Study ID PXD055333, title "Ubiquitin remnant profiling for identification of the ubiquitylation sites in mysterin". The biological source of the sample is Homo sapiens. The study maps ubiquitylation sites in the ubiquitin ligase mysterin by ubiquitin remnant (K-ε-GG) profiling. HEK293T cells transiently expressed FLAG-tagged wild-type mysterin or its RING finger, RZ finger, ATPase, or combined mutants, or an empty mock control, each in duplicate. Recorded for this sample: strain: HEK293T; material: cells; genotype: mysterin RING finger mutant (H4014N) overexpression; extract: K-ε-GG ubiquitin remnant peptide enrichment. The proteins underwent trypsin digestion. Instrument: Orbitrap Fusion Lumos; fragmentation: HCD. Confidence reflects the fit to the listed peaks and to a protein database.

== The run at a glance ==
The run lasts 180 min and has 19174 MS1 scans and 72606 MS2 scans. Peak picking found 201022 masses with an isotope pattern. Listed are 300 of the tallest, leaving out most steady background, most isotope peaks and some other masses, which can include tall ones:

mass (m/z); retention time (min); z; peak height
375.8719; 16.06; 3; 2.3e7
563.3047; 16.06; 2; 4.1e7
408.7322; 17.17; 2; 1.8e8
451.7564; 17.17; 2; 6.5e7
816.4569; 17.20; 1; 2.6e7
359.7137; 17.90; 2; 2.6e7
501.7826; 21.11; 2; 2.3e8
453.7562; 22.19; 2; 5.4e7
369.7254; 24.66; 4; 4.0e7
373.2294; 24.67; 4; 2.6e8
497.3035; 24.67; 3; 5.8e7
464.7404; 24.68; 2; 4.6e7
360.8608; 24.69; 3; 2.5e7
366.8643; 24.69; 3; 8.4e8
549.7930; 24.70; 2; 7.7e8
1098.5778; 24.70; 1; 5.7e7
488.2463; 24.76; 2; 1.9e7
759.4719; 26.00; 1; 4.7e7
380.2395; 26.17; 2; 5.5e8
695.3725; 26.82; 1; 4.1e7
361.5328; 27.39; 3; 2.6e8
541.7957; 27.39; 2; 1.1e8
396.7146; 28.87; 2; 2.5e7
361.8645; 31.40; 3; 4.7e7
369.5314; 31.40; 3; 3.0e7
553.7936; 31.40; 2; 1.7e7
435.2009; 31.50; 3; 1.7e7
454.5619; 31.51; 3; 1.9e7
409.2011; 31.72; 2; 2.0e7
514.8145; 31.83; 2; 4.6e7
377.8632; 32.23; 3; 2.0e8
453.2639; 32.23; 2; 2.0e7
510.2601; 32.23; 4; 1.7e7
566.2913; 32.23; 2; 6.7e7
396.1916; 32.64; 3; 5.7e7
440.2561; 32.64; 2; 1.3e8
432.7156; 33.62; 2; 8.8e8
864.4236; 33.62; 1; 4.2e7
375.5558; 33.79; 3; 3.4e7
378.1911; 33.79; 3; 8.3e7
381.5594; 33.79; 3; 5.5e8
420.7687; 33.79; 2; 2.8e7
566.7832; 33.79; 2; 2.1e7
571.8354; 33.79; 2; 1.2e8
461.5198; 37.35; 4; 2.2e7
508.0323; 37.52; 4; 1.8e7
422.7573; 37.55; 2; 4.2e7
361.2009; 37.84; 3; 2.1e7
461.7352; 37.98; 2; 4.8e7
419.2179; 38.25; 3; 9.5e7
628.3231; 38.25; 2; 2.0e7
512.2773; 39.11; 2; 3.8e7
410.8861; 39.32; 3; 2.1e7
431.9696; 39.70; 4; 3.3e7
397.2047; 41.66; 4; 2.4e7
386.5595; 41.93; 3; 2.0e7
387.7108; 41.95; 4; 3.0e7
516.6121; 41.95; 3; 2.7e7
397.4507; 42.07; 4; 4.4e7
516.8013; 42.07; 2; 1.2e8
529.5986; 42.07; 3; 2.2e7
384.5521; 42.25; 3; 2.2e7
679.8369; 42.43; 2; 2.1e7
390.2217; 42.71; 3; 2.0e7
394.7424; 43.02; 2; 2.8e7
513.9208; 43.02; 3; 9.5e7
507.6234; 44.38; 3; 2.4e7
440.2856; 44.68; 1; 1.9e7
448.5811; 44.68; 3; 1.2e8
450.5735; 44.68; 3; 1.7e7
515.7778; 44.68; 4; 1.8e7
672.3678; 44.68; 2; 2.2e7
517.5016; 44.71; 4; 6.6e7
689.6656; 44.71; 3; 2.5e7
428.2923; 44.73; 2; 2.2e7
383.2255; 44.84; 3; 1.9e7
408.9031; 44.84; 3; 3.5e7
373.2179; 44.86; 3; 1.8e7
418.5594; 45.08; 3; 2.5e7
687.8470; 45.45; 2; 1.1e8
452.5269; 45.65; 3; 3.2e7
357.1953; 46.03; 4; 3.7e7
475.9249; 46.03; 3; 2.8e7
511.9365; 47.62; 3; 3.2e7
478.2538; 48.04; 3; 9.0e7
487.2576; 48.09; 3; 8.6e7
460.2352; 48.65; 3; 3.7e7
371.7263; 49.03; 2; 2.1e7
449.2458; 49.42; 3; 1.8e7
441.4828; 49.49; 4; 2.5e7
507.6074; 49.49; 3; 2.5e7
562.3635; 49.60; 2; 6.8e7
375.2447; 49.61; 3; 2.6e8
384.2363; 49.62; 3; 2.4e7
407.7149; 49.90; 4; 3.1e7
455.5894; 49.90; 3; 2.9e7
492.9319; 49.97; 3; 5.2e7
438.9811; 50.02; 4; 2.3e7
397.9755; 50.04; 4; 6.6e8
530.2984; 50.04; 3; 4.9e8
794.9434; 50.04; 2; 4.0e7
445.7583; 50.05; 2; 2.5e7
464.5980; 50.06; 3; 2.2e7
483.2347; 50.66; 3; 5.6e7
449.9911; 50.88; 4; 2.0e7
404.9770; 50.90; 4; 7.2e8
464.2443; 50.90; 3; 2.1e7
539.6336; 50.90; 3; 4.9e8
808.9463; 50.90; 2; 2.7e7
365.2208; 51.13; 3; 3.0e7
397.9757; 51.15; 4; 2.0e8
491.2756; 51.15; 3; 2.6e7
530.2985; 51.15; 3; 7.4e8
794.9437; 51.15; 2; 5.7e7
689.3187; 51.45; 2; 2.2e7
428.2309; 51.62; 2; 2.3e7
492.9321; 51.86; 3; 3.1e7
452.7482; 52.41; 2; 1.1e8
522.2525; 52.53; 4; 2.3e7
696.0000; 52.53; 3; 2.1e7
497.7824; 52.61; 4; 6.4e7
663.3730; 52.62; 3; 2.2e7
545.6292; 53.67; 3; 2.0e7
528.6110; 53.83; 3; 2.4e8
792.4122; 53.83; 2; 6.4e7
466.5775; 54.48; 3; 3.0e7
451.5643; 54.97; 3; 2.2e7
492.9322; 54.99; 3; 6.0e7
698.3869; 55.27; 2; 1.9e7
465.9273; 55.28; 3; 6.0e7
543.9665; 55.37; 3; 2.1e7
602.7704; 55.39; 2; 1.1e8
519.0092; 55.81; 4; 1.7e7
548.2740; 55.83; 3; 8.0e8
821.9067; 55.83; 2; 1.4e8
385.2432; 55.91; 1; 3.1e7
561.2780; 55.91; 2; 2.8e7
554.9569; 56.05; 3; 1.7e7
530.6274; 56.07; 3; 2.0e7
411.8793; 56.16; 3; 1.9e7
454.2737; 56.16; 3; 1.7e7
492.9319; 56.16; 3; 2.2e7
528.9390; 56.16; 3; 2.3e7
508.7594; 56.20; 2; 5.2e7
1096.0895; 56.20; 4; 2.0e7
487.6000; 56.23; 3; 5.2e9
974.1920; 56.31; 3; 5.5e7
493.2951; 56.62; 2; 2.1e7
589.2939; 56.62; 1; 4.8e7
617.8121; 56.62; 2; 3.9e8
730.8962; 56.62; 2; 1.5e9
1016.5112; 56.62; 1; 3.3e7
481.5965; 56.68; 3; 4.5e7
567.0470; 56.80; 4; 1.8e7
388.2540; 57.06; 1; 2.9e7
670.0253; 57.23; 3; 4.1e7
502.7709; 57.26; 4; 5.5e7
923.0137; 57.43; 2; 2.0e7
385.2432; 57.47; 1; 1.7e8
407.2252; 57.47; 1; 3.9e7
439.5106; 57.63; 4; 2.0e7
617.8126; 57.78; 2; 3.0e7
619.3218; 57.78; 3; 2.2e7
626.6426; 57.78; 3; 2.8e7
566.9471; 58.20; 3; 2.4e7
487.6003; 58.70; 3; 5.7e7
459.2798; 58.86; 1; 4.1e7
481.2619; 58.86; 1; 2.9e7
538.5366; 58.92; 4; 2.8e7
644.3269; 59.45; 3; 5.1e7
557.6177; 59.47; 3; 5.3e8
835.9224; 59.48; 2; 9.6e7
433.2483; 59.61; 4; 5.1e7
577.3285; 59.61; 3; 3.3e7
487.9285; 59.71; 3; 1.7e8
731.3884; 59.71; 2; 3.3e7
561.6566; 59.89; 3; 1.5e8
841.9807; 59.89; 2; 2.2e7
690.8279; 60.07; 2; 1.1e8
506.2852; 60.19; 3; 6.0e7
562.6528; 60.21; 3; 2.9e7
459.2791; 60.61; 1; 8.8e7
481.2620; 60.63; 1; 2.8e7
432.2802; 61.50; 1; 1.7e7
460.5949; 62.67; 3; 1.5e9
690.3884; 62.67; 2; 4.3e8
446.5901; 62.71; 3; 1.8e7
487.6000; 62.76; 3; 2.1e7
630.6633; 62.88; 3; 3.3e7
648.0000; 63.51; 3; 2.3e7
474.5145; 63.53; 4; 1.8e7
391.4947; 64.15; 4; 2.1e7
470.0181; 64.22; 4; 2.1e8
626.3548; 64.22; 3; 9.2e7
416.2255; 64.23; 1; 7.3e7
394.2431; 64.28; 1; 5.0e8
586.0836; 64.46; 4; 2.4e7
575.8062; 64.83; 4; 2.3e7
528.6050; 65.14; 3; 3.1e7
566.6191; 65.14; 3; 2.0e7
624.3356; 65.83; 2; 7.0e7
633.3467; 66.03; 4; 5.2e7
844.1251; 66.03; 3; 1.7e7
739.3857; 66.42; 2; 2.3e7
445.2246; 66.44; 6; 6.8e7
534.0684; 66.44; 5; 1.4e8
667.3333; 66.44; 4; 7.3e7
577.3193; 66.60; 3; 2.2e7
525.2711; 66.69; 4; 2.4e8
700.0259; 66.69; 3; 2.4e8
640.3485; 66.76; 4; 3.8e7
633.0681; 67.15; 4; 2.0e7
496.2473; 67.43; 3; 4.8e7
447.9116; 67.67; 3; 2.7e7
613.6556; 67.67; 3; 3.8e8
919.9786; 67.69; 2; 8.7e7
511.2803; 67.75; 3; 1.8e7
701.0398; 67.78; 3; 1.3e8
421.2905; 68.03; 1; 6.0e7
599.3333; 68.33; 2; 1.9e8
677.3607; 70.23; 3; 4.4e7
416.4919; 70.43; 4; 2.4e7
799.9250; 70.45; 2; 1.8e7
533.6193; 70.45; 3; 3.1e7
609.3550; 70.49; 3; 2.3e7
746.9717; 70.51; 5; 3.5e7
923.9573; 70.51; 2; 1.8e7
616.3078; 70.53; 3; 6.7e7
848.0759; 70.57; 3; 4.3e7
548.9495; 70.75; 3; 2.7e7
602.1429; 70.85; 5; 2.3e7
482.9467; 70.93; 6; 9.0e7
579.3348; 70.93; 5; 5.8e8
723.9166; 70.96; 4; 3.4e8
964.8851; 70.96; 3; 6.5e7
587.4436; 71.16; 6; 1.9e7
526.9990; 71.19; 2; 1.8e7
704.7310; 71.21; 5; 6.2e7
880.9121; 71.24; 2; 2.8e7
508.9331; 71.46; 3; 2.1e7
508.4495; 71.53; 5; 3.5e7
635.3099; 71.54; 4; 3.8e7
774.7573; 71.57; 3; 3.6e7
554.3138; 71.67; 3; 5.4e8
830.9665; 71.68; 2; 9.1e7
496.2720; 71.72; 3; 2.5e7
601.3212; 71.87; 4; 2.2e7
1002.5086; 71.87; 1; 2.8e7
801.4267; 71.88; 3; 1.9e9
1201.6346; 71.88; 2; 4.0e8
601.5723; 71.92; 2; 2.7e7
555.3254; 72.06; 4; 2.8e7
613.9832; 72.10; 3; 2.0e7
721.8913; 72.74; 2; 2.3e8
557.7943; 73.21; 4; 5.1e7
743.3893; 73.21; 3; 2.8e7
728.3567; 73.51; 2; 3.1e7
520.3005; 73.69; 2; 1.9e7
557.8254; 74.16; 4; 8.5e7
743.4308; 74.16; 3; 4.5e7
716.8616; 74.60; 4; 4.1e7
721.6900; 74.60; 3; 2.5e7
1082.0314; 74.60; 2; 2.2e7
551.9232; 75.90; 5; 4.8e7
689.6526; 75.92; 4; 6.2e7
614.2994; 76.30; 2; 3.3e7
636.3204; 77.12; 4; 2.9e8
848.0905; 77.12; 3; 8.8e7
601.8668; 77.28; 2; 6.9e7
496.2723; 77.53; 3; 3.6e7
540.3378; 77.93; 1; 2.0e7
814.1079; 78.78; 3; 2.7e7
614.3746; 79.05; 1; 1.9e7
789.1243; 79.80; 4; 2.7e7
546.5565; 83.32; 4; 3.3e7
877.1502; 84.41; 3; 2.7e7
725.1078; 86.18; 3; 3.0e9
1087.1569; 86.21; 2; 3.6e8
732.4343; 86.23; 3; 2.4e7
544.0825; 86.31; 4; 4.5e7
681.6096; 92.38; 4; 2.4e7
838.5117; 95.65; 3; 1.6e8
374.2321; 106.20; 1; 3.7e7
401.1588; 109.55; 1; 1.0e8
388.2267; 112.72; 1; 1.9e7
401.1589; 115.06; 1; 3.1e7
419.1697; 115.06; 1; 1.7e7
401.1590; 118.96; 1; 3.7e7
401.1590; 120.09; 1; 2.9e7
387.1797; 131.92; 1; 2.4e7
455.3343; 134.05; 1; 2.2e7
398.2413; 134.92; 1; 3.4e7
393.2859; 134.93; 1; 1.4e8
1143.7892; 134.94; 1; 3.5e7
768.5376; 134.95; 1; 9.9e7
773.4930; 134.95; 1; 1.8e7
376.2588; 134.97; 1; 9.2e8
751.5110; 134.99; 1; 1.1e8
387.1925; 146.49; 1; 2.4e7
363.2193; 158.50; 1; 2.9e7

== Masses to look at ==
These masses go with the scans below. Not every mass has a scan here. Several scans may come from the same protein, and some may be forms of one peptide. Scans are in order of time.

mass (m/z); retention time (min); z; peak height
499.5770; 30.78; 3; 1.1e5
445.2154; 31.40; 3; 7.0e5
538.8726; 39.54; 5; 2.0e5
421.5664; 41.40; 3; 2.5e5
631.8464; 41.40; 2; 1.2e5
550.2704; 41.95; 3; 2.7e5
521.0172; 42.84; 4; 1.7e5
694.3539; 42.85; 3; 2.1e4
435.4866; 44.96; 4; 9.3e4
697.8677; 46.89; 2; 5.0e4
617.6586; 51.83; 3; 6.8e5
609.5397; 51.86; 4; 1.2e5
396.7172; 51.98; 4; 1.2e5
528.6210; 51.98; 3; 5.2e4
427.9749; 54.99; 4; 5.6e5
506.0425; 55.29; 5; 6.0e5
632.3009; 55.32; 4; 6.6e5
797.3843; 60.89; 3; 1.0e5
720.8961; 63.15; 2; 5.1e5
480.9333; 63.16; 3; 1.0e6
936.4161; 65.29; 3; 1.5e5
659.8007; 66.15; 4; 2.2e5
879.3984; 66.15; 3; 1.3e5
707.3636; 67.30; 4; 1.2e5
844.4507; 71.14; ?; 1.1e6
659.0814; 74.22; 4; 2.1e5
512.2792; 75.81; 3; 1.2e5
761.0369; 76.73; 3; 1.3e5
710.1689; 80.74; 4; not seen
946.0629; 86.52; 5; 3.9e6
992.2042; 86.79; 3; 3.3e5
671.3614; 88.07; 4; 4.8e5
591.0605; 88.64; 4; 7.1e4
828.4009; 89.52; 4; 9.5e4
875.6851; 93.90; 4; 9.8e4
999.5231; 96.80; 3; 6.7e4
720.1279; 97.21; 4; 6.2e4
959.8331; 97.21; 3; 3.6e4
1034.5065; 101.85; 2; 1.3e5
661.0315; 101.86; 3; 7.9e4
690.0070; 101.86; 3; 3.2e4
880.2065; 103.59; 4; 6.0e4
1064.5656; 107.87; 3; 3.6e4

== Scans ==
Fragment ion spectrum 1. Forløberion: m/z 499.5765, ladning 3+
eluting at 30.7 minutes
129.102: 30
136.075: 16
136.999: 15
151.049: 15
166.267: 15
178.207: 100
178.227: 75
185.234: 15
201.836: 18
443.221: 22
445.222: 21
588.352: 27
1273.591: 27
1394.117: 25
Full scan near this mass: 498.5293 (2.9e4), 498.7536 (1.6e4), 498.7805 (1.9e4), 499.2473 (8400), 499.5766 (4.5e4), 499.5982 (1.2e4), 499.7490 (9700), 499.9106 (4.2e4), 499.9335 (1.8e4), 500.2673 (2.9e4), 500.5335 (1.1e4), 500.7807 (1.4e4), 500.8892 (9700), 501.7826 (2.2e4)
Fragment assignments:
588.352: y4
129.102: y1-18
Match: KTDEFC(+57.02)QAK(+114.04)QK (low, 45%); else K(+114.04)TDEFC(+57.02)QAKQK (very low, 5%); else KTDEFC(+57.02)QAKQK(+114.04) (very low, 5%)
Localization is not certain.
From: LEM domain-containing protein 2 (LEMD2, Q8NC56), if the peptide is right

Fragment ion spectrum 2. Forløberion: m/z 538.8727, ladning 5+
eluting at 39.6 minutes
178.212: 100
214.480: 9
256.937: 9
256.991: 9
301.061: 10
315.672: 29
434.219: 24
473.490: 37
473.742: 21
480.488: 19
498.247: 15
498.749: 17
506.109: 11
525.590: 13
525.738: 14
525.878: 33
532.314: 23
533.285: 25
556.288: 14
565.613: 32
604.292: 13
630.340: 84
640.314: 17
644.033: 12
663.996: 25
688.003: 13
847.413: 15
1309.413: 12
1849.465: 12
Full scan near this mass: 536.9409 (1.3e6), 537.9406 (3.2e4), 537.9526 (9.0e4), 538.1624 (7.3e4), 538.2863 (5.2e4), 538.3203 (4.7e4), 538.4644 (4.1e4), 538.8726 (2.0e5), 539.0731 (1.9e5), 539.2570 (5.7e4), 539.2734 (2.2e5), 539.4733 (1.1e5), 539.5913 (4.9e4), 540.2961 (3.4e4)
Fragment assignments:
434.219: y3 +VC(+57.02)R
533.285: y4 +V
630.340: y5 +P
315.672: y5^2
847.413: b15^2
640.314: b17^3 +PQ
663.996: b18^3 +A
Match: HTEK(+114.04)HASGGSTVHIHPQAAPVVC(+57.02)R (fairly high, 90%)
From: E3 ubiquitin-protein ligase HUWE1 (HUWE1, Q7Z6Z7)

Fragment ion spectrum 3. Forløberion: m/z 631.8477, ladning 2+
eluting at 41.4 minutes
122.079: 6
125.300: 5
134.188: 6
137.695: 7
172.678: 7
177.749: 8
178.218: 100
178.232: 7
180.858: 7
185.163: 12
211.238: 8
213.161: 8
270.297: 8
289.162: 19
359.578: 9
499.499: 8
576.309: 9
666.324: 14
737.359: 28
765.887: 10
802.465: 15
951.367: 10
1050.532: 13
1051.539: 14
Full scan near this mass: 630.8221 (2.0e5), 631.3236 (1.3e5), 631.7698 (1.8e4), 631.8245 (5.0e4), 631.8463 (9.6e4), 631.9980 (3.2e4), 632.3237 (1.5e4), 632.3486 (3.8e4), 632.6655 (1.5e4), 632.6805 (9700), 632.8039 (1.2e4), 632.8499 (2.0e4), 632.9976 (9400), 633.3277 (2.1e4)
Fragment assignments:
289.162: y2 +NR
666.324: y5 +VYD
737.359: y6 +A
1050.532: y8 +AK(+114.04)
213.161: b2 +IV
185.163: a2
1051.539: y8 isotope
Match: IVAK(+114.04)AVYDNR (fairly high, 90%)
From: E3 ubiquitin-protein ligase HUWE1 (HUWE1, Q7Z6Z7)

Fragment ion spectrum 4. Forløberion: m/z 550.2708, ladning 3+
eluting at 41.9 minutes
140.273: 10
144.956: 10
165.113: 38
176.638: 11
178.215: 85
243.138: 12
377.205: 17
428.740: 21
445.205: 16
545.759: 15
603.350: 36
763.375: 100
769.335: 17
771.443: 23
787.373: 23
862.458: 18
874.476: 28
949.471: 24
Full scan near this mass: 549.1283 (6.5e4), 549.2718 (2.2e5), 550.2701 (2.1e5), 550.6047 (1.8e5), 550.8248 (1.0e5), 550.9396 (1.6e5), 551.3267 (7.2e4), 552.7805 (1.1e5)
Fragment assignments:
603.350: y6
763.375: y7 +C(+57.02)
862.458: y8 +V
949.471: y9 +S
787.373: b7
769.335: b7-18
445.205: internal-K(+114.04)DS
Match: GTK(+114.04)DSPSVC(+57.02)SNLAAK (fairly high, 90%)
From: Zinc finger CCCH domain-containing protein 7B (ZC3H7B, Q9UGR2)

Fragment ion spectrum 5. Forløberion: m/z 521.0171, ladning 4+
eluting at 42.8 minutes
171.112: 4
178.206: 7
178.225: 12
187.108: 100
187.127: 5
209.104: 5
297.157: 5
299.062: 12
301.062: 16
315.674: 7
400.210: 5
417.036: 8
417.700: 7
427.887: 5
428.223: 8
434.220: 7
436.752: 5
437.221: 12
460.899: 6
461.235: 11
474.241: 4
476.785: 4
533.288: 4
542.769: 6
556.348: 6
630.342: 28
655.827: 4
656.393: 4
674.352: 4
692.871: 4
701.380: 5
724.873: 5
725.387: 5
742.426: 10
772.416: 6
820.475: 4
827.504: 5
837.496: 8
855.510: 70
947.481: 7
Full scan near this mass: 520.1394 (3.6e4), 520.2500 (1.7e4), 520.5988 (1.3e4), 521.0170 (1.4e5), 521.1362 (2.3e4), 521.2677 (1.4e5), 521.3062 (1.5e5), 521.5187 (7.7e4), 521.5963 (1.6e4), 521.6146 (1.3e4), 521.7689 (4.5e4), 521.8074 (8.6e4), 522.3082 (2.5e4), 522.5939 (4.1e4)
Compared with scan 2, the neutral mass is about 609.29 Da lighter. The peaks in common include scan 2's y3, y4, y5 and y5^2. Moved by the same mass, divided by the ion's charge: that scan's b15^2 to 542.769 (b11^2 here), b17^3 to 437.221 (b13^3 here), b18^3 to 460.899 (b14^3 here).
Fragment assignments:
434.220: y3 +VC(+57.02)R
533.288: y4 +V
630.342: y5 +P
315.674: y5^2
701.380: y6 +A
772.416: y7 +A
692.871: y12^2
209.104: b2 +HA
417.700: b9^2
947.481: b10 +I
474.241: b10^2
542.769: b11^2 +H
437.221: b13^3 +PQ
460.899: b14^3 +A
297.157: internal-PQA
Match: HASGGSTVHIHPQAAPVVC(+57.02)R (high, 99%)
From: E3 ubiquitin-protein ligase HUWE1 (HUWE1, Q7Z6Z7)

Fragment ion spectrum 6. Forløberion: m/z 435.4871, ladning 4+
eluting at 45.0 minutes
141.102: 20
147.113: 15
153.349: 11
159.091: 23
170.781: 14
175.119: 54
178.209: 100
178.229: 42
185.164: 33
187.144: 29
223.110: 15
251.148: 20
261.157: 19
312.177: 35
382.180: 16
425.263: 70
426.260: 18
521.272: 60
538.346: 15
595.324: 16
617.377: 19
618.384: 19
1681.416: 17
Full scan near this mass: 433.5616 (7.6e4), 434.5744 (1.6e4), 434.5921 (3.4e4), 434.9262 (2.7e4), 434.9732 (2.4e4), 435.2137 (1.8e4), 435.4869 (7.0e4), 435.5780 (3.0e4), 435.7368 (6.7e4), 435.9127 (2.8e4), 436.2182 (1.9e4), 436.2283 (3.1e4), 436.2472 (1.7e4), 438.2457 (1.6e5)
Fragment assignments: no ion series assigned
Match: no confident match

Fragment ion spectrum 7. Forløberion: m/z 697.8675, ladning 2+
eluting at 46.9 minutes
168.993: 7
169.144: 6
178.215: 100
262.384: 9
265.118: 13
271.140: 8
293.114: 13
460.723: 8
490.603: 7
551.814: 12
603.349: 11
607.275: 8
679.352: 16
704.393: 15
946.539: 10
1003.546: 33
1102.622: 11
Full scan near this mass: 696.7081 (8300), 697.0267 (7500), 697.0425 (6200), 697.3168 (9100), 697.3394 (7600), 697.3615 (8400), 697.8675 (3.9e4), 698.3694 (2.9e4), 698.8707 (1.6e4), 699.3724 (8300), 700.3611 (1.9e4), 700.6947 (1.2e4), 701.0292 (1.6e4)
Fragment assignments:
603.349: y5
704.393: y6 +T
946.539: y7 +K(+114.04)
1003.546: y8 +G
1102.622: y9 +V
551.814: y9^2
293.114: b2 +EY
265.118: a2
Match: EYVGK(+114.04)TSLVER (high, 99%)
From: Ras-related protein Rab-24 (RAB24, Q969Q5)

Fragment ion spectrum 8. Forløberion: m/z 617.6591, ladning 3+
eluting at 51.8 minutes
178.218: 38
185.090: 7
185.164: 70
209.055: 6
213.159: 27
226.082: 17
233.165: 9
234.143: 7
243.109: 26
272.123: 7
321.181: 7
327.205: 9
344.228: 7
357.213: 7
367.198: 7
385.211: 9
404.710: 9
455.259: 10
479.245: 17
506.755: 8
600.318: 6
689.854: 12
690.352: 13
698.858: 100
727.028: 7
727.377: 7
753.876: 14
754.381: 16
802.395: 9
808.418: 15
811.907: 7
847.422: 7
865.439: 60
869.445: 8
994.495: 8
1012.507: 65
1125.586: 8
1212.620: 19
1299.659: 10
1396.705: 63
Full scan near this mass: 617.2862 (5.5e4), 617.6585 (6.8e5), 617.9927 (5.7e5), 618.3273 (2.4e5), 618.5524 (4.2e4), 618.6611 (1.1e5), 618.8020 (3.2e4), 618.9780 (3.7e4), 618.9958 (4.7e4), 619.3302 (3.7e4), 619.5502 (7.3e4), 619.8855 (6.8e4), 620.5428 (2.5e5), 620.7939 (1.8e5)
Fragment assignments:
234.143: y2 +SK
321.181: y3 +S
479.245: y5 +SA
808.418: y7 +SK(+114.04)
404.710: y7^2
865.439: y8 +G
1012.507: y9 +F
506.755: y9^2
1125.586: y10 +L
1212.620: y11 +S
1299.659: y12 +S
1396.705: y13 +P
698.858: y13^2
869.445: y16^2 +VNQ
213.159: b2 +IV
327.205: b3 +N
455.259: b4 +Q
847.422: y8-18
994.495: y9-18
689.854: y13-18^2
690.352: y13-17^2
753.876: y14-18^2
754.381: y14-17^2
185.164: a2
185.090: internal-PS
243.109: internal-NQ
272.123: internal-PSS
385.211: internal-PSSL
Match: IVNQPSSLFGSK(+114.04)SASSK (high, 99%)
From: E3 ubiquitin-protein ligase HUWE1 (HUWE1, Q7Z6Z7)

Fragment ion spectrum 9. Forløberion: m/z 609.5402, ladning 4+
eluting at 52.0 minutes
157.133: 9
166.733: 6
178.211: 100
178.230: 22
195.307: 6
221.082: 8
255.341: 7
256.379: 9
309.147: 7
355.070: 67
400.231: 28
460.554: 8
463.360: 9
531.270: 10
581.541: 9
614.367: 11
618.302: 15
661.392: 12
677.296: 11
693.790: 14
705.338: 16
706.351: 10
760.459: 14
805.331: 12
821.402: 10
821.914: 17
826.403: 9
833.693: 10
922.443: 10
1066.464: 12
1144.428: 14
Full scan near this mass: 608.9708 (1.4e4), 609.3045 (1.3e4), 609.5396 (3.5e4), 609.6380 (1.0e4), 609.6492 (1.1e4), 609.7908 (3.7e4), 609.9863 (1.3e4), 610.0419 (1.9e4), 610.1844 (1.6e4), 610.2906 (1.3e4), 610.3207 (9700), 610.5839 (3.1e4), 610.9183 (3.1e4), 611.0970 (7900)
Fragment assignments:
400.231: y4
531.270: y5 +M
618.302: y6 +S
705.338: y7 +S
922.443: y18^2
Match: K(+114.04)YWQQMEAHAGKASSSMGAPR (medium, 75%); else KYWQQMEAHAGK(+114.04)ASSSMGAPR (very low, 15%)
Localization is not certain.
From: Zinc finger CCCH domain-containing protein 7B (ZC3H7B, Q9UGR2)

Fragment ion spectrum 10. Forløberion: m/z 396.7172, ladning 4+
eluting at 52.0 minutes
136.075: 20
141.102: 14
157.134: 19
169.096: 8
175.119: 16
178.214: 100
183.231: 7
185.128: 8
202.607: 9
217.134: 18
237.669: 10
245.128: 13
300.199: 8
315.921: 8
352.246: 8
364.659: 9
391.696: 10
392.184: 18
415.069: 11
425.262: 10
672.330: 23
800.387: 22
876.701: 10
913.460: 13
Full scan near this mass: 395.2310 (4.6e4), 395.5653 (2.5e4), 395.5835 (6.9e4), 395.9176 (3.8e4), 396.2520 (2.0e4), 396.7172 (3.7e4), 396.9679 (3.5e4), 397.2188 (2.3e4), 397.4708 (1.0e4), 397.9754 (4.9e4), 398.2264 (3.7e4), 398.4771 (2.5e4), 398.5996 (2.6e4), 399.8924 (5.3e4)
Fragment assignments:
175.119: y1 +R
425.262: y3 +HL
672.330: y5 +SC(+57.02)
800.387: y6 +Q
913.460: y7 +L
185.128: b2 +AL
391.696: y6-18^2
392.184: y6-17^2
157.134: a2
Match: ALK(+114.04)PFLQSC(+57.02)HLR (high, 99%)
From: Cyanocobalamin reductase / alkylcobalamin dealkylase (MMACHC, Q9Y4U1)

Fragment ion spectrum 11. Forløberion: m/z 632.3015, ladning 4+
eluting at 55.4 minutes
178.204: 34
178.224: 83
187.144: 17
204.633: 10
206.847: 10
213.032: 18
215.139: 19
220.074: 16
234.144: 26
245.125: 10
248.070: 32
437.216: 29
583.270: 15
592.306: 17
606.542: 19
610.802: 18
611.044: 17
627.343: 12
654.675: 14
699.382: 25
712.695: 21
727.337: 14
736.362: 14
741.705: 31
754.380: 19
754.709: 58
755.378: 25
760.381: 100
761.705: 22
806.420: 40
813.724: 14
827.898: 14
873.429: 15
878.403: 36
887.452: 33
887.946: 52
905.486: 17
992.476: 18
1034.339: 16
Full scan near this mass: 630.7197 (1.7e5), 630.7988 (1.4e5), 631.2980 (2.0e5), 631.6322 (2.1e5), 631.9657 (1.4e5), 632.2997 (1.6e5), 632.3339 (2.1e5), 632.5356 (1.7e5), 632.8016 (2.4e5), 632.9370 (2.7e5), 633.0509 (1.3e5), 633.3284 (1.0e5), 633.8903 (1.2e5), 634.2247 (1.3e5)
Fragment assignments:
234.144: y2 +SK
736.362: y5 +K(+114.04)ME
873.429: y6 +H
437.216: y6^2
760.381: y19^3
813.724: y20^3 +C(+57.02)
248.070: b2 +SC(+57.02)
220.074: a2
Match: SC(+57.02)GSSSHENRPLDLLHK(+114.04)MESK (fairly high, 90%)
From: E3 ubiquitin-protein ligase HUWE1 (HUWE1, Q7Z6Z7)

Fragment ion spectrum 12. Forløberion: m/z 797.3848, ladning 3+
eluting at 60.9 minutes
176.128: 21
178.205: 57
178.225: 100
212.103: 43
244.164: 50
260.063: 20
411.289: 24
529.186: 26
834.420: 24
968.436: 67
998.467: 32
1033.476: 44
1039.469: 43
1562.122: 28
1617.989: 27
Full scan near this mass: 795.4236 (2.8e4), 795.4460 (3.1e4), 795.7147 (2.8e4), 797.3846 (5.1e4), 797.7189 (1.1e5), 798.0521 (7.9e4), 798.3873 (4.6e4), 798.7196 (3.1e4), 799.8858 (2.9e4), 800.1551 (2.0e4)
Fragment assignments:
244.164: y2 +PK
968.436: y7
1039.469: y8 +A
1033.476: y16^2
212.103: b2 +NP
834.420: b8
Match: NPLAATHEFK(+114.04)QAC(+57.02)QLC(+57.02)YPK (fairly high, 90%)
From: Zinc finger CCCH domain-containing protein 7B (ZC3H7B, Q9UGR2)

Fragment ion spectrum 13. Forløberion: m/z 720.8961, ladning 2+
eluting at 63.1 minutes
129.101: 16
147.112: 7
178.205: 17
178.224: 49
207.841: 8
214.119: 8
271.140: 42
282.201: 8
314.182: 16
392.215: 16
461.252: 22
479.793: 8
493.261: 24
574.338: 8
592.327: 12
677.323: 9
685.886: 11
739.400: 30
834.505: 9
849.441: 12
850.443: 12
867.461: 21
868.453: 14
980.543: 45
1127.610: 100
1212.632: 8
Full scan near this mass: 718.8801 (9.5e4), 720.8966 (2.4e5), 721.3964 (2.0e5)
Fragment assignments:
147.112: y1 +K
392.215: y4 +GTS
493.261: y5 +T
592.327: y6 +V
739.400: y7 +F
867.461: y8 +Q
980.543: y9 +L
1127.610: y10 +F
314.182: b2 +AK(+114.04)
461.252: b3 +F
574.338: b4 +L
129.101: y1-18
849.441: y8-18
850.443: y8-17
Match: AK(+114.04)FLQFVTGTSK (high, 99%)
From: E3 ubiquitin-protein ligase HUWE1 (HUWE1, Q7Z6Z7)

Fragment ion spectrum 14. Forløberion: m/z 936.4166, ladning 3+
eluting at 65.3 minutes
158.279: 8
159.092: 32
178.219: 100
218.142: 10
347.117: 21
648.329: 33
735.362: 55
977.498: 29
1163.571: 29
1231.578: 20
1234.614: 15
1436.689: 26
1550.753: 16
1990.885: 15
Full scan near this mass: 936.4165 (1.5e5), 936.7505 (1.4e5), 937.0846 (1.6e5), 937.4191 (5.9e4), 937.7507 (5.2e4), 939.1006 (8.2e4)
Fragment assignments:
648.329: y6
735.362: y7 +S
977.498: y8 +K(+114.04)
1163.571: y9 +W
1234.614: y10 +A
347.117: b2 +WC(+57.02)
159.092: W immonium
Match: WC(+57.02)SYSASNNSTIDSAWK(+114.04)SGETSVR (fairly high, 90%)
From: E3 ubiquitin-protein ligase HUWE1 (HUWE1, Q7Z6Z7)

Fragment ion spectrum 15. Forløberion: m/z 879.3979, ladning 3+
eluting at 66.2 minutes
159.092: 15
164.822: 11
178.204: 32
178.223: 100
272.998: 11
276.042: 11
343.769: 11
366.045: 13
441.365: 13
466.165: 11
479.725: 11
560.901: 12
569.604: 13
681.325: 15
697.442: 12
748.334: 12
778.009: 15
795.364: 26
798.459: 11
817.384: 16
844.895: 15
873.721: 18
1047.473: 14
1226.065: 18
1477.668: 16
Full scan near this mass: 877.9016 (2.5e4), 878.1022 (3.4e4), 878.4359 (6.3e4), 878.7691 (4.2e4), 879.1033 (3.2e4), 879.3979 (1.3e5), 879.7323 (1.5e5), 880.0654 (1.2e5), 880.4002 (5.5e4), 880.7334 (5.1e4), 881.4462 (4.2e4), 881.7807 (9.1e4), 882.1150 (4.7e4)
Fragment assignments:
681.325: y12^2
795.364: y14^2 +LD
844.895: y15^2 +V
1047.473: b7
873.721: prec-17^3
159.092: W immonium
Match: WTEEC(+57.02)K(+114.04)VLDAESMHDC(+57.02)VSVVK (low, 60%)
From: E3 ubiquitin-protein ligase HUWE1 (HUWE1, Q7Z6Z7), if the peptide is right

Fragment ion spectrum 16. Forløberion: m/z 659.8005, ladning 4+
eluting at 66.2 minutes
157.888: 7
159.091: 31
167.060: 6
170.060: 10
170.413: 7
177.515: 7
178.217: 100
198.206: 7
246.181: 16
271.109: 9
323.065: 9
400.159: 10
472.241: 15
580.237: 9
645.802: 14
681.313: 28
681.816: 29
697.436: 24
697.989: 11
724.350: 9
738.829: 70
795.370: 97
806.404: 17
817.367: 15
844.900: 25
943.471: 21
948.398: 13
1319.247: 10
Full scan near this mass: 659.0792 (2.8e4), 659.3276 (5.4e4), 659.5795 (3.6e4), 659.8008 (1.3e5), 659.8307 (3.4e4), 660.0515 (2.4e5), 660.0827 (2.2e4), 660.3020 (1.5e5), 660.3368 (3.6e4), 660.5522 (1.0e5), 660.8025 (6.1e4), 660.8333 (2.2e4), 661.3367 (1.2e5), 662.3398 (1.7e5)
Fragment assignments:
246.181: y2 +VK
806.404: y7
943.471: y8 +H
472.241: y8^2
645.802: y11^2 +ESM
681.313: y12^2 +A
738.829: y13^2 +D
795.370: y14^2 +L
844.900: y15^2 +V
817.367: y20^3
948.398: b6
159.091: W immonium
681.816: y12^2 isotope
Match: WTEEC(+57.02)K(+114.04)VLDAESMHDC(+57.02)VSVVK (fairly high, 90%)
From: E3 ubiquitin-protein ligase HUWE1 (HUWE1, Q7Z6Z7)

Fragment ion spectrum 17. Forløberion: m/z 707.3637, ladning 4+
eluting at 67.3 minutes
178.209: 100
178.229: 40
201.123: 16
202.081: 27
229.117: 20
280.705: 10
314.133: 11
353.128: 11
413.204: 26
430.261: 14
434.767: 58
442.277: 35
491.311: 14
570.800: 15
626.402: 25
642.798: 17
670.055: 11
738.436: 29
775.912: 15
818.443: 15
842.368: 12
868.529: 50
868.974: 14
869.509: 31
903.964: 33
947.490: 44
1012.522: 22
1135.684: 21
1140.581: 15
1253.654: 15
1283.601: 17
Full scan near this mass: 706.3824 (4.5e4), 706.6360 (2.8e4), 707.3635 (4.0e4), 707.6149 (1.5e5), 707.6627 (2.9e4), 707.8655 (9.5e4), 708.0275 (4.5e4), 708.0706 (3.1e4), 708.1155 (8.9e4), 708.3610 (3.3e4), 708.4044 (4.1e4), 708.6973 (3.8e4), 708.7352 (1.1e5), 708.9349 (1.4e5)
Fragment assignments:
430.261: y4
868.529: y7 +PVK(+114.04)
434.767: y7^2
491.311: y8^2 +I
1135.684: y10 +PG
738.436: y13^2 +PDK
818.443: y14^2 +C(+57.02)
868.974: y15^2 +T
202.081: b2 +SN
314.133: internal-PSE
413.204: internal-PSEV
Match: SNPSEVVEFTTC(+57.02)PDKPGIPVK(+114.04)PSVK (medium, 80%); else SNPSEVVEFTTC(+57.02)PDKPGIPVKPSVK(+114.04) (very low, 10%)
Localization is not certain.
From: Fibronectin type-III domain-containing protein 3A (FNDC3A, Q9Y2H6)

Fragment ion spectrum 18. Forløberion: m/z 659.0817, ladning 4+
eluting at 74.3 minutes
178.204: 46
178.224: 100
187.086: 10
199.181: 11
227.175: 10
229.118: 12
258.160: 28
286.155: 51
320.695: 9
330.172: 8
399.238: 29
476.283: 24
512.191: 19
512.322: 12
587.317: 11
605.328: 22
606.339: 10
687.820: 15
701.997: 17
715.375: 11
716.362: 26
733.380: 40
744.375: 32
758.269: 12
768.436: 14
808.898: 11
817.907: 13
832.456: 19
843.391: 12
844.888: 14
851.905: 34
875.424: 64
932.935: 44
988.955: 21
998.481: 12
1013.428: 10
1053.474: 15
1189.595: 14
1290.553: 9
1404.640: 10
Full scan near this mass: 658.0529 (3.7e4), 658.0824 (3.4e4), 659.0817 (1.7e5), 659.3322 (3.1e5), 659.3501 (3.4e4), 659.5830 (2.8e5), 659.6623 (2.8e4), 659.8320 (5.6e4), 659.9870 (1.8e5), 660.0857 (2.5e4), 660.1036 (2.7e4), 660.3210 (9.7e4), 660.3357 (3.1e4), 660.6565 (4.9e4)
Fragment assignments:
476.283: y3 +SK(+114.04)K
605.328: y4 +E
733.380: y5 +Q
832.456: y6 +V
1189.595: y9 +EDI
851.905: y14^2
286.155: b2 +VW
399.238: b3 +L
512.322: b4 +L
768.436: b6 +QQ
844.888: b14^2
587.317: y4-18
715.375: y5-18
716.362: y5-17
843.391: y14-17^2
988.955: y16-17^2
258.160: a2
199.181: internal-LL-28
227.175: internal-LL
229.118: internal-DI
Match: VWLLQQYSGMTHEDIVQESK(+114.04)K (high, 98%)
From: Zinc finger CCCH domain-containing protein 7B (ZC3H7B, Q9UGR2)

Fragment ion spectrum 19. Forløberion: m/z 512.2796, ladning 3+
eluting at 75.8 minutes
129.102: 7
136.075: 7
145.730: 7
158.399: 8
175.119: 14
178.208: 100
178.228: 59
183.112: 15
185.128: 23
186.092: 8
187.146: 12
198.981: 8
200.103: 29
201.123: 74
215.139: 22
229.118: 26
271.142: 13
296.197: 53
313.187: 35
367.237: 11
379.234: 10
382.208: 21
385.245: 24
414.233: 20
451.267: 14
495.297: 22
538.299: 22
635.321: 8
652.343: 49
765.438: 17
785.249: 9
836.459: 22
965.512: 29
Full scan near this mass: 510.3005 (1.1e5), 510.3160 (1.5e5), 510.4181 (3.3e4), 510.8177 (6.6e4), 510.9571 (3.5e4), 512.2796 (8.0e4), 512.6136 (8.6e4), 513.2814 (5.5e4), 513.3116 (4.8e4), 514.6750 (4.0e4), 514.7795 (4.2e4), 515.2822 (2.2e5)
Fragment assignments:
175.119: y1 +R
451.267: y3 +YI
538.299: y4 +S
652.343: y5 +N
836.459: y7 +AI
965.512: y8 +E
229.118: b2 +DL
635.321: y5-17
201.123: a2
136.075: Y immonium
Match: DLVK(+114.04)EAINSYIR (high, 99%)
From: Clathrin heavy chain 2 (CLTCL1, P53675)

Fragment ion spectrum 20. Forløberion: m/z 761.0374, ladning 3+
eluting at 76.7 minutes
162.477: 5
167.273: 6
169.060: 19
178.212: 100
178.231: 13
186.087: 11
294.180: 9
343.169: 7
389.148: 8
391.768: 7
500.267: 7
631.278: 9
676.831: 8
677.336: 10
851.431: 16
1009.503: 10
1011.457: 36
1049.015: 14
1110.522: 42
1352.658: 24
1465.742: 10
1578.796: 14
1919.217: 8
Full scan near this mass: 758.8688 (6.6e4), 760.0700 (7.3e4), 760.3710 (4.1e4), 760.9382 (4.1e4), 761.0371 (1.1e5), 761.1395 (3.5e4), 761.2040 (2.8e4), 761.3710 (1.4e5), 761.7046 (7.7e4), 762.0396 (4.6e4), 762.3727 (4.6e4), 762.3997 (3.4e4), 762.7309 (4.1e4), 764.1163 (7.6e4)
Fragment assignments:
294.180: y2 +FK
851.431: y7
1011.457: y8 +C(+57.02)
1110.522: y9 +V
1352.658: y10 +K(+114.04)
676.831: y10^2
1465.742: y11 +I
186.087: b2 +GQ
169.060: b2-17
389.148: internal-C(+57.02)DL
677.336: y10^2 isotope
Match: GQC(+57.02)DLELIK(+114.04)VC(+57.02)NENSLFK (fairly high, 90%)
From: Clathrin heavy chain 2 (CLTCL1, P53675)

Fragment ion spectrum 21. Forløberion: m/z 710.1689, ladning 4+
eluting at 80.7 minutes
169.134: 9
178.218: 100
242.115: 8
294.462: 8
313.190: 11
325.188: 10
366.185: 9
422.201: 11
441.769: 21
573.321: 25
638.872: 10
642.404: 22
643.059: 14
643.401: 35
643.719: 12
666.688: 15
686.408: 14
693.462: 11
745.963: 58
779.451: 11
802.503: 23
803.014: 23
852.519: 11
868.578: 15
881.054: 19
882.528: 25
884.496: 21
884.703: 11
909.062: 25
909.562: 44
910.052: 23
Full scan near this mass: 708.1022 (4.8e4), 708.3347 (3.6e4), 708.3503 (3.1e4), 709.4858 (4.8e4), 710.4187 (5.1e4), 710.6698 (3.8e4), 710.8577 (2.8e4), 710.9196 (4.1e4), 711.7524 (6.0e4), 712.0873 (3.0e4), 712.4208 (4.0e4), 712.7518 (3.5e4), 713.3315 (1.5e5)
Fragment assignments:
573.321: y5
686.408: y6 +I
882.528: y8 +PV
441.769: y8^2
638.872: y12^2
779.451: b8
422.201: b5-17
Match: GPNAVQLVK(+114.04)TTPLKPSPLPVIPDTIK (very low, 30%); else GPNAVQLVKTTPLK(+114.04)PSPLPVIPDTIK (very low, 30%)
Localization is not certain.
From: E3 ubiquitin-protein ligase HUWE1 (HUWE1, Q7Z6Z7), if the peptide is right

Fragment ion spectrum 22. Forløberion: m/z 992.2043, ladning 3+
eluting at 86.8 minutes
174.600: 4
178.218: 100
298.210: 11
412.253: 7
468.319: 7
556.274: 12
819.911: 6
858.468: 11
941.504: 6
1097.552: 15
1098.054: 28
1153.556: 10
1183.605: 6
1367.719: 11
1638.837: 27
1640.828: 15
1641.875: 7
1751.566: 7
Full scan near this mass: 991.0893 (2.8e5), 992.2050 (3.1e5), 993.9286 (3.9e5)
Fragment assignments:
412.253: y4
858.468: y8
1367.719: y13
1638.837: y16 +PSS
819.911: y16^2
1097.552: y20^2
298.210: b3 +LAL
468.319: b5 +LG
556.274: internal-PSEK(+114.04)
1098.054: y20^2 isotope
Match: LALLGLAQPSEK(+114.04)PSSPSPDLPFTTPAPK selected as M+1 (fairly high, 90%)
From: Cyanocobalamin reductase / alkylcobalamin dealkylase (MMACHC, Q9Y4U1)

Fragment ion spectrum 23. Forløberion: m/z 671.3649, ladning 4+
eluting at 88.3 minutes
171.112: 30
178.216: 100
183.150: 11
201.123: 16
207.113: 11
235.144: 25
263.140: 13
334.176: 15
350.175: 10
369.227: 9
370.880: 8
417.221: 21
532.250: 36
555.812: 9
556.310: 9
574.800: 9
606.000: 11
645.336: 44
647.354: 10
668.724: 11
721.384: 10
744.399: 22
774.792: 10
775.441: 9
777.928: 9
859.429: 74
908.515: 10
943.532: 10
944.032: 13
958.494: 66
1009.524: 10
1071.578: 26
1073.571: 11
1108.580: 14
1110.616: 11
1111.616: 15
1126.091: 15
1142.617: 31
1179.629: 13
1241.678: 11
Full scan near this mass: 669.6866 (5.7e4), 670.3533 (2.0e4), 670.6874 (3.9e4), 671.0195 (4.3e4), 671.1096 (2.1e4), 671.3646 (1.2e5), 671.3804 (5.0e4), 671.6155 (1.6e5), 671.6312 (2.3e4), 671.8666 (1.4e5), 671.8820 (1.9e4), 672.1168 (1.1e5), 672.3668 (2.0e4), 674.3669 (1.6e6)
Fragment assignments:
417.221: y3 +QNR
532.250: y4 +D
645.336: y5 +I
744.399: y6 +V
859.429: y7 +D
1071.578: y9 +IV
1142.617: y10 +A
1241.678: y11 +V
171.112: b2 +VA
334.176: b3 +Y
721.384: b13^2
1073.571: y19-17^2
235.144: internal-YV-28
263.140: internal-YV
Match: VAYVSFGPHAGK(+114.04)LVAIVDVIDQNR (fairly high, 90%)
From: Large ribosomal subunit protein eL14 (RPL14, P50914)

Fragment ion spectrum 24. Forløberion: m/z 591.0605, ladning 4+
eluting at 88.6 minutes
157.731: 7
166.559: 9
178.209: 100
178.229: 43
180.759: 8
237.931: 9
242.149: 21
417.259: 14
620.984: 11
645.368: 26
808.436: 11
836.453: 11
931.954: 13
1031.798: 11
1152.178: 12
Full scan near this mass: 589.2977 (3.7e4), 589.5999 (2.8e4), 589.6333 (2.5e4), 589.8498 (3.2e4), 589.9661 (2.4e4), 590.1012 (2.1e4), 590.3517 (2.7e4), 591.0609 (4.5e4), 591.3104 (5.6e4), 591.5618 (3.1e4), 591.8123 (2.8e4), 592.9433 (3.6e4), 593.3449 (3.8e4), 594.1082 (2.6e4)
Fragment assignments:
417.259: y2 +K(+114.04)R
645.368: y4 +DI
808.436: y5 +Y
242.149: b3 +AGL
Match: AGLLQQALEHYTDLYDIK(+114.04)R (low, 60%)
From: Clathrin heavy chain 2 (CLTCL1, P53675), if the peptide is right

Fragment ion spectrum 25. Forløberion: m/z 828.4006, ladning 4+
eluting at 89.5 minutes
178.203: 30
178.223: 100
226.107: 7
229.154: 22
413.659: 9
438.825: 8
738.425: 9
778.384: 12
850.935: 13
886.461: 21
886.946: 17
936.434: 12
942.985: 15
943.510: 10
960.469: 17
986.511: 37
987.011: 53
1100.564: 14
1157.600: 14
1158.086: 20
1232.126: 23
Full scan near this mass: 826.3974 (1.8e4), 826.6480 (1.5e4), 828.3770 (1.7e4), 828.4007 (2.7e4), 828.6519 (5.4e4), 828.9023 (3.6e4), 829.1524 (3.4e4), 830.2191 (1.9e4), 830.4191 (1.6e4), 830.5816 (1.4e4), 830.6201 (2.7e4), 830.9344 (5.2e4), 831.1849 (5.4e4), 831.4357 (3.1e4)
Fragment assignments:
960.469: y7
850.935: y12^2
886.461: y13^2 +A
942.985: y14^2 +L
986.511: y15^2 +S
1157.600: y18^2 +DNI
778.384: y11-17^2
987.011: y15^2 isotope
Match: ASIDAYDNFDNISLAQQLEK(+114.04)HQLMEFR (low, 60%)
From: Clathrin heavy chain 2 (CLTCL1, P53675), if the peptide is right

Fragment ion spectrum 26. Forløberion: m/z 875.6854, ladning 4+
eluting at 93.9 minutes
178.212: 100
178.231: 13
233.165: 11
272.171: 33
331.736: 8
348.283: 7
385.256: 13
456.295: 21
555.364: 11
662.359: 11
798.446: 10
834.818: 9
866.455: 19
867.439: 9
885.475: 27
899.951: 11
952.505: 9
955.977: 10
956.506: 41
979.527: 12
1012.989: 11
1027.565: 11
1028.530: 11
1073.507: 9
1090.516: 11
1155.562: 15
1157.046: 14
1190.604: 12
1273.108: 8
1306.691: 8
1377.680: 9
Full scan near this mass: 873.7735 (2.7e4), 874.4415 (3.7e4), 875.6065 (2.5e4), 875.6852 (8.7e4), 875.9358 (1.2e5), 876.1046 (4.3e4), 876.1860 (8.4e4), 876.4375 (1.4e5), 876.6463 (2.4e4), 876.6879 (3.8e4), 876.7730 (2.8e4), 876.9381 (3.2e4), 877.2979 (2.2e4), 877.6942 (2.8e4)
Fragment assignments:
272.171: y2 +PR
385.256: y3 +L
456.295: y4 +A
555.364: y5 +V
798.446: y7 +DQ
885.475: y8 +S
956.506: y9 +A
1027.565: y10 +A
1190.604: y11 +Y
955.977: b15^2
1012.989: b16^2 +N
1155.562: b19^2 +VAD
1073.507: b8-17
Match: EK(+114.04)DYKQALVQYMEGLNVADYAASDQVALPR (low, 45%); else EKDYK(+114.04)QALVQYMEGLNVADYAASDQVALPR (low, 45%)
Localization is not certain.
From: Zinc finger CCCH domain-containing protein 7B (ZC3H7B, Q9UGR2)

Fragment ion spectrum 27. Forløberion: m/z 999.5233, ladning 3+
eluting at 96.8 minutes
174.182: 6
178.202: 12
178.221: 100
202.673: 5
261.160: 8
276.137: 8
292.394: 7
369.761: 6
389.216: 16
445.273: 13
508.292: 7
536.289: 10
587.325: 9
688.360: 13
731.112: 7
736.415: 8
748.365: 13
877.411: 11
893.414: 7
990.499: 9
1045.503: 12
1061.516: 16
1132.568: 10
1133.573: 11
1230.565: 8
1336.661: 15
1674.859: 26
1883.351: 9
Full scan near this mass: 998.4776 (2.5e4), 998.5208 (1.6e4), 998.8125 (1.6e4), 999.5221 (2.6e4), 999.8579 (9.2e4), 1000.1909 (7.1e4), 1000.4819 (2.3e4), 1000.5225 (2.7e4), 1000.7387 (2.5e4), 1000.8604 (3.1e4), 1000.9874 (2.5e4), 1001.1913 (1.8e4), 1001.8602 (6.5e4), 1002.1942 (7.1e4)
Fragment assignments:
445.273: y4
748.365: y7 +GMN(+0.98)
877.411: y8 +E
990.499: y9 +L
1061.516: y10 +A
1132.568: y11 +A
1336.661: y13 +GF
1674.859: y16 +PLQ
261.160: b2 +FL
389.216: b3 +Q
536.289: b4 +F
736.415: b6 +VT
508.292: a4
276.137: internal-QF
1133.573: y11 isotope
Match: FLQFVTGTSK(+114.04)VPLQGFAALEGMN(+0.98)GIQK (medium, 65%)
From: E3 ubiquitin-protein ligase HUWE1 (HUWE1, Q7Z6Z7), if the peptide is right

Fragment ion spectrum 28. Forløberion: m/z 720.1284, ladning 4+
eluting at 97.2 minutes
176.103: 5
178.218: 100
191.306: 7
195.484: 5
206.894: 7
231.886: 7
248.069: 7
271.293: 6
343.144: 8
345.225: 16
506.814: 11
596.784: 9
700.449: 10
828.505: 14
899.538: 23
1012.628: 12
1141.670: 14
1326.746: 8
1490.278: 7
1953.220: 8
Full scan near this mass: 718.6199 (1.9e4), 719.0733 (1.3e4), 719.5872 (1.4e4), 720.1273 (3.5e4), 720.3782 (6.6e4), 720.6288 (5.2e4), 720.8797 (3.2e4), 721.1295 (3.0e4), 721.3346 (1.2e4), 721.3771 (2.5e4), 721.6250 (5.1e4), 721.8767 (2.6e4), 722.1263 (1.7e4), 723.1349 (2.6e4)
Fragment assignments:
345.225: y3 +GLR
700.449: y5 +K(+114.04)L
828.505: y6 +Q
899.538: y7 +A
1012.628: y8 +L
506.814: y8^2
1141.670: y9 +E
1326.746: y11 +GQ
248.069: b2 +C(+57.02)S
343.144: b3-18
Match: C(+57.02)SLALPHDESVTQLGQELAQK(+114.04)LGLR (fairly high, 90%)
From: Zinc finger CCCH domain-containing protein 7B (ZC3H7B, Q9UGR2)

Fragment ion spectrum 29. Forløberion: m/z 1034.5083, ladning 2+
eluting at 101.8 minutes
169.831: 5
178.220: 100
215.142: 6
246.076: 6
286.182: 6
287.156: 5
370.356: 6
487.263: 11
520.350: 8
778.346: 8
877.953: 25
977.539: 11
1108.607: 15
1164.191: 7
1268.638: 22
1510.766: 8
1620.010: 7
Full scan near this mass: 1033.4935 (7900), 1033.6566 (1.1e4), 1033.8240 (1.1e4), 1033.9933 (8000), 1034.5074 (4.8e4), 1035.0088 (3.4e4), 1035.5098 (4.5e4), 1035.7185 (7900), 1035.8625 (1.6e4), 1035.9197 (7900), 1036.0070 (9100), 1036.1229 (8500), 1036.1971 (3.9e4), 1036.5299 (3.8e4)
Fragment assignments:
520.350: y4
1108.607: y9
1268.638: y10 +C(+57.02)
1510.766: y11 +K(+114.04)
877.953: y13^2 +PF
487.263: internal-PFK(+114.04)
Match: (-17.03)-QAMPFK(+114.04)C(+57.02)MQLTDFILK (fairly high, 90%)
From: Large ribosomal subunit protein eL14 (RPL14, P50914)

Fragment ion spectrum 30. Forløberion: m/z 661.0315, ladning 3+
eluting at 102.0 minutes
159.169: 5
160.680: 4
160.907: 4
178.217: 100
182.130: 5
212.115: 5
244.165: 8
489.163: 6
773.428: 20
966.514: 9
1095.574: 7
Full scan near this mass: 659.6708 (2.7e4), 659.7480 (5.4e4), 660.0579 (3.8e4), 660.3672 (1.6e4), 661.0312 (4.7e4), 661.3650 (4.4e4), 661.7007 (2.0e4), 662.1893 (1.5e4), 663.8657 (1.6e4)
Fragment assignments:
244.165: y2 +PK
966.514: y8
1095.574: y9 +E
773.428: b6
Match: K(+114.04)QLAAFLEGFYEIIPK (fairly high, 90%)
From: E3 ubiquitin-protein ligase HUWE1 (HUWE1, Q7Z6Z7)

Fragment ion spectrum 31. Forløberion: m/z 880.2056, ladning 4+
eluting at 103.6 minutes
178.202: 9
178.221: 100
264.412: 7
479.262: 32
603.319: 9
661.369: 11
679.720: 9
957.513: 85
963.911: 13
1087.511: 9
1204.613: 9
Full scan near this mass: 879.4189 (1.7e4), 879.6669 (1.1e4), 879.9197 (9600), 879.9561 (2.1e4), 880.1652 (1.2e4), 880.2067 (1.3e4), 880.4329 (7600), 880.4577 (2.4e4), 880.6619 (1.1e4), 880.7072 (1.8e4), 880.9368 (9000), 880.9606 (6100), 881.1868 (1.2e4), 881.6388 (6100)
Fragment assignments:
661.369: y6
957.513: y9 +PQA
479.262: y9^2
Match: AALPLTTSDTK(+114.04)TVSEWISQMATLPQASNLATR selected as M+1 (low, 60%)
From: E3 ubiquitin-protein ligase HUWE1 (HUWE1, Q7Z6Z7), if the peptide is right

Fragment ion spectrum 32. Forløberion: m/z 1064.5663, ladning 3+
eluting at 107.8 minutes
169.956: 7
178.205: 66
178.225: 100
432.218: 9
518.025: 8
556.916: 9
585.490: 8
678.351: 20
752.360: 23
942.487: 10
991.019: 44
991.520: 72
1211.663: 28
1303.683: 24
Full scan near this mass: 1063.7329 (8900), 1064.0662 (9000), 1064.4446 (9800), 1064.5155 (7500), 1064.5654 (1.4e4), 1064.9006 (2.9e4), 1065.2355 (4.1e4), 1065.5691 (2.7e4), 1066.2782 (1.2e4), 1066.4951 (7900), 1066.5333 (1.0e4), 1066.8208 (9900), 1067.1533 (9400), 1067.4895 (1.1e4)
Fragment assignments:
752.360: y6
1303.683: y11
942.487: y17^2
991.019: y18^2 +P
1211.663: b11
991.520: y18^2 isotope
Match: K(+114.04)LAASVLDALDPPGPTLDPLDLLPYSETR (low, 60%)
From: Zinc finger CCCH domain-containing protein 7B (ZC3H7B, Q9UGR2), if the peptide is right

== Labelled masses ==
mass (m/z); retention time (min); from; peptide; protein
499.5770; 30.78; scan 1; KTDEFC(+57.02)QAK(+114.04)QK (only a guess); LEMD2, if the peptide is right
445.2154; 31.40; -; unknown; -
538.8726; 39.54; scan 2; HTEK(+114.04)HASGGSTVHIHPQAAPVVC(+57.02)R; HUWE1
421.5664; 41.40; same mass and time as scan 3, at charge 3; IVAK(+114.04)AVYDNR; HUWE1
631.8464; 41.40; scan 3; IVAK(+114.04)AVYDNR; HUWE1
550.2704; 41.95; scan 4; GTK(+114.04)DSPSVC(+57.02)SNLAAK; ZC3H7B
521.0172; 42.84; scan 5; HASGGSTVHIHPQAAPVVC(+57.02)R; HUWE1
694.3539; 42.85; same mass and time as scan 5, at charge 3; HASGGSTVHIHPQAAPVVC(+57.02)R; HUWE1
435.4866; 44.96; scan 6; unknown; -
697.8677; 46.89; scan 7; EYVGK(+114.04)TSLVER; RAB24
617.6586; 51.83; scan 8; IVNQPSSLFGSK(+114.04)SASSK; HUWE1
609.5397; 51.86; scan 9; K(+114.04)YWQQMEAHAGKASSSMGAPR (site uncertain); ZC3H7B
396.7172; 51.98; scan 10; ALK(+114.04)PFLQSC(+57.02)HLR; MMACHC
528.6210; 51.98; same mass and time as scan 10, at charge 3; ALK(+114.04)PFLQSC(+57.02)HLR; MMACHC
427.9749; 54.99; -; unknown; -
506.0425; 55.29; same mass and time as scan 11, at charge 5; SC(+57.02)GSSSHENRPLDLLHK(+114.04)MESK; HUWE1
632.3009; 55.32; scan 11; SC(+57.02)GSSSHENRPLDLLHK(+114.04)MESK; HUWE1
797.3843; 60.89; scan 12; NPLAATHEFK(+114.04)QAC(+57.02)QLC(+57.02)YPK; ZC3H7B
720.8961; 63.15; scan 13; AK(+114.04)FLQFVTGTSK; HUWE1
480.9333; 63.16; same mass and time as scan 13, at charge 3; AK(+114.04)FLQFVTGTSK; HUWE1
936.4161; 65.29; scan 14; WC(+57.02)SYSASNNSTIDSAWK(+114.04)SGETSVR; HUWE1
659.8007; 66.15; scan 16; WTEEC(+57.02)K(+114.04)VLDAESMHDC(+57.02)VSVVK; HUWE1
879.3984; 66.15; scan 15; WTEEC(+57.02)K(+114.04)VLDAESMHDC(+57.02)VSVVK (uncertain); HUWE1, if the peptide is right
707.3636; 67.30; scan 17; SNPSEVVEFTTC(+57.02)PDKPGIPVK(+114.04)PSVK (site uncertain); FNDC3A
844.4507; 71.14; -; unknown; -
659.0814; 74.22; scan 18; VWLLQQYSGMTHEDIVQESK(+114.04)K; ZC3H7B
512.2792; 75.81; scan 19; DLVK(+114.04)EAINSYIR; CLTCL1
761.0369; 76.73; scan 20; GQC(+57.02)DLELIK(+114.04)VC(+57.02)NENSLFK; CLTCL1
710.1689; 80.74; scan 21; GPNAVQLVK(+114.04)TTPLKPSPLPVIPDTIK (only a guess); HUWE1, if the peptide is right
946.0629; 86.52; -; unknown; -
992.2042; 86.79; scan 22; LALLGLAQPSEK(+114.04)PSSPSPDLPFTTPAPK selected as M+1; MMACHC
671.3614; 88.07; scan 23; VAYVSFGPHAGK(+114.04)LVAIVDVIDQNR; RPL14
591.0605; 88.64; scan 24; AGLLQQALEHYTDLYDIK(+114.04)R (uncertain); CLTCL1, if the peptide is right
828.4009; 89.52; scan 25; ASIDAYDNFDNISLAQQLEK(+114.04)HQLMEFR (uncertain); CLTCL1, if the peptide is right
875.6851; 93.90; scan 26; EK(+114.04)DYKQALVQYMEGLNVADYAASDQVALPR (site uncertain); ZC3H7B
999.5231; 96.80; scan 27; FLQFVTGTSK(+114.04)VPLQGFAALEGMN(+0.98)GIQK (uncertain); HUWE1, if the peptide is right
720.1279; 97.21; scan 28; C(+57.02)SLALPHDESVTQLGQELAQK(+114.04)LGLR; ZC3H7B
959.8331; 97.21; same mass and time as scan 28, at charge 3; C(+57.02)SLALPHDESVTQLGQELAQK(+114.04)LGLR; ZC3H7B
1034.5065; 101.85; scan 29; (-17.03)-QAMPFK(+114.04)C(+57.02)MQLTDFILK; RPL14
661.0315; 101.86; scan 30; K(+114.04)QLAAFLEGFYEIIPK; HUWE1
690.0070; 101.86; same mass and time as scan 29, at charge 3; (-17.03)-QAMPFK(+114.04)C(+57.02)MQLTDFILK; RPL14
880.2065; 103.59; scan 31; AALPLTTSDTK(+114.04)TVSEWISQMATLPQASNLATR selected as M+1 (uncertain); HUWE1, if the peptide is right
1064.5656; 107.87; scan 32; K(+114.04)LAASVLDALDPPGPTLDPLDLLPYSETR (uncertain); ZC3H7B, if the peptide is right

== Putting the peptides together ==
- Scans 2, 3, 5, 8, 11, 13, 14, 16 and 30: 9 peptides of E3 ubiquitin-protein ligase HUWE1 (HUWE1, Q7Z6Z7). These scans cover residues 1627-1650, 2256-2272, 2651-2671, 3258-3278, 3311-3334, 4113-4122, 4221-4236 and 4294-4305 of its 4374 residues. Scans 15, 21, 27 and 31 may belong here too.
- Scans 4, 9, 12, 18, 26 and 28: 6 peptides of Zinc finger CCCH domain-containing protein 7B (ZC3H7B, Q9UGR2). These scans cover residues 49-78, 142-166, 413-431, 568-582 and 642-682 of its 977 residues. Scan 32 may belong here too.
- Scans 10 and 22: 2 peptides of Cyanocobalamin reductase / alkylcobalamin dealkylase (MMACHC, Q9Y4U1). These scans cover residues 62-73 and 231-258 of its 282 residues.
- Scans 19 and 20: 2 peptides of Clathrin heavy chain 2 (CLTCL1, P53675). These scans cover residues 924-941 and 1119-1130 of its 1640 residues. Scans 24 and 25 may belong here too.
- Scans 23 and 29: 2 peptides of Large ribosomal subunit protein eL14 (RPL14, P50914). These scans cover residues 12-35 and 48-63 of its 215 residues.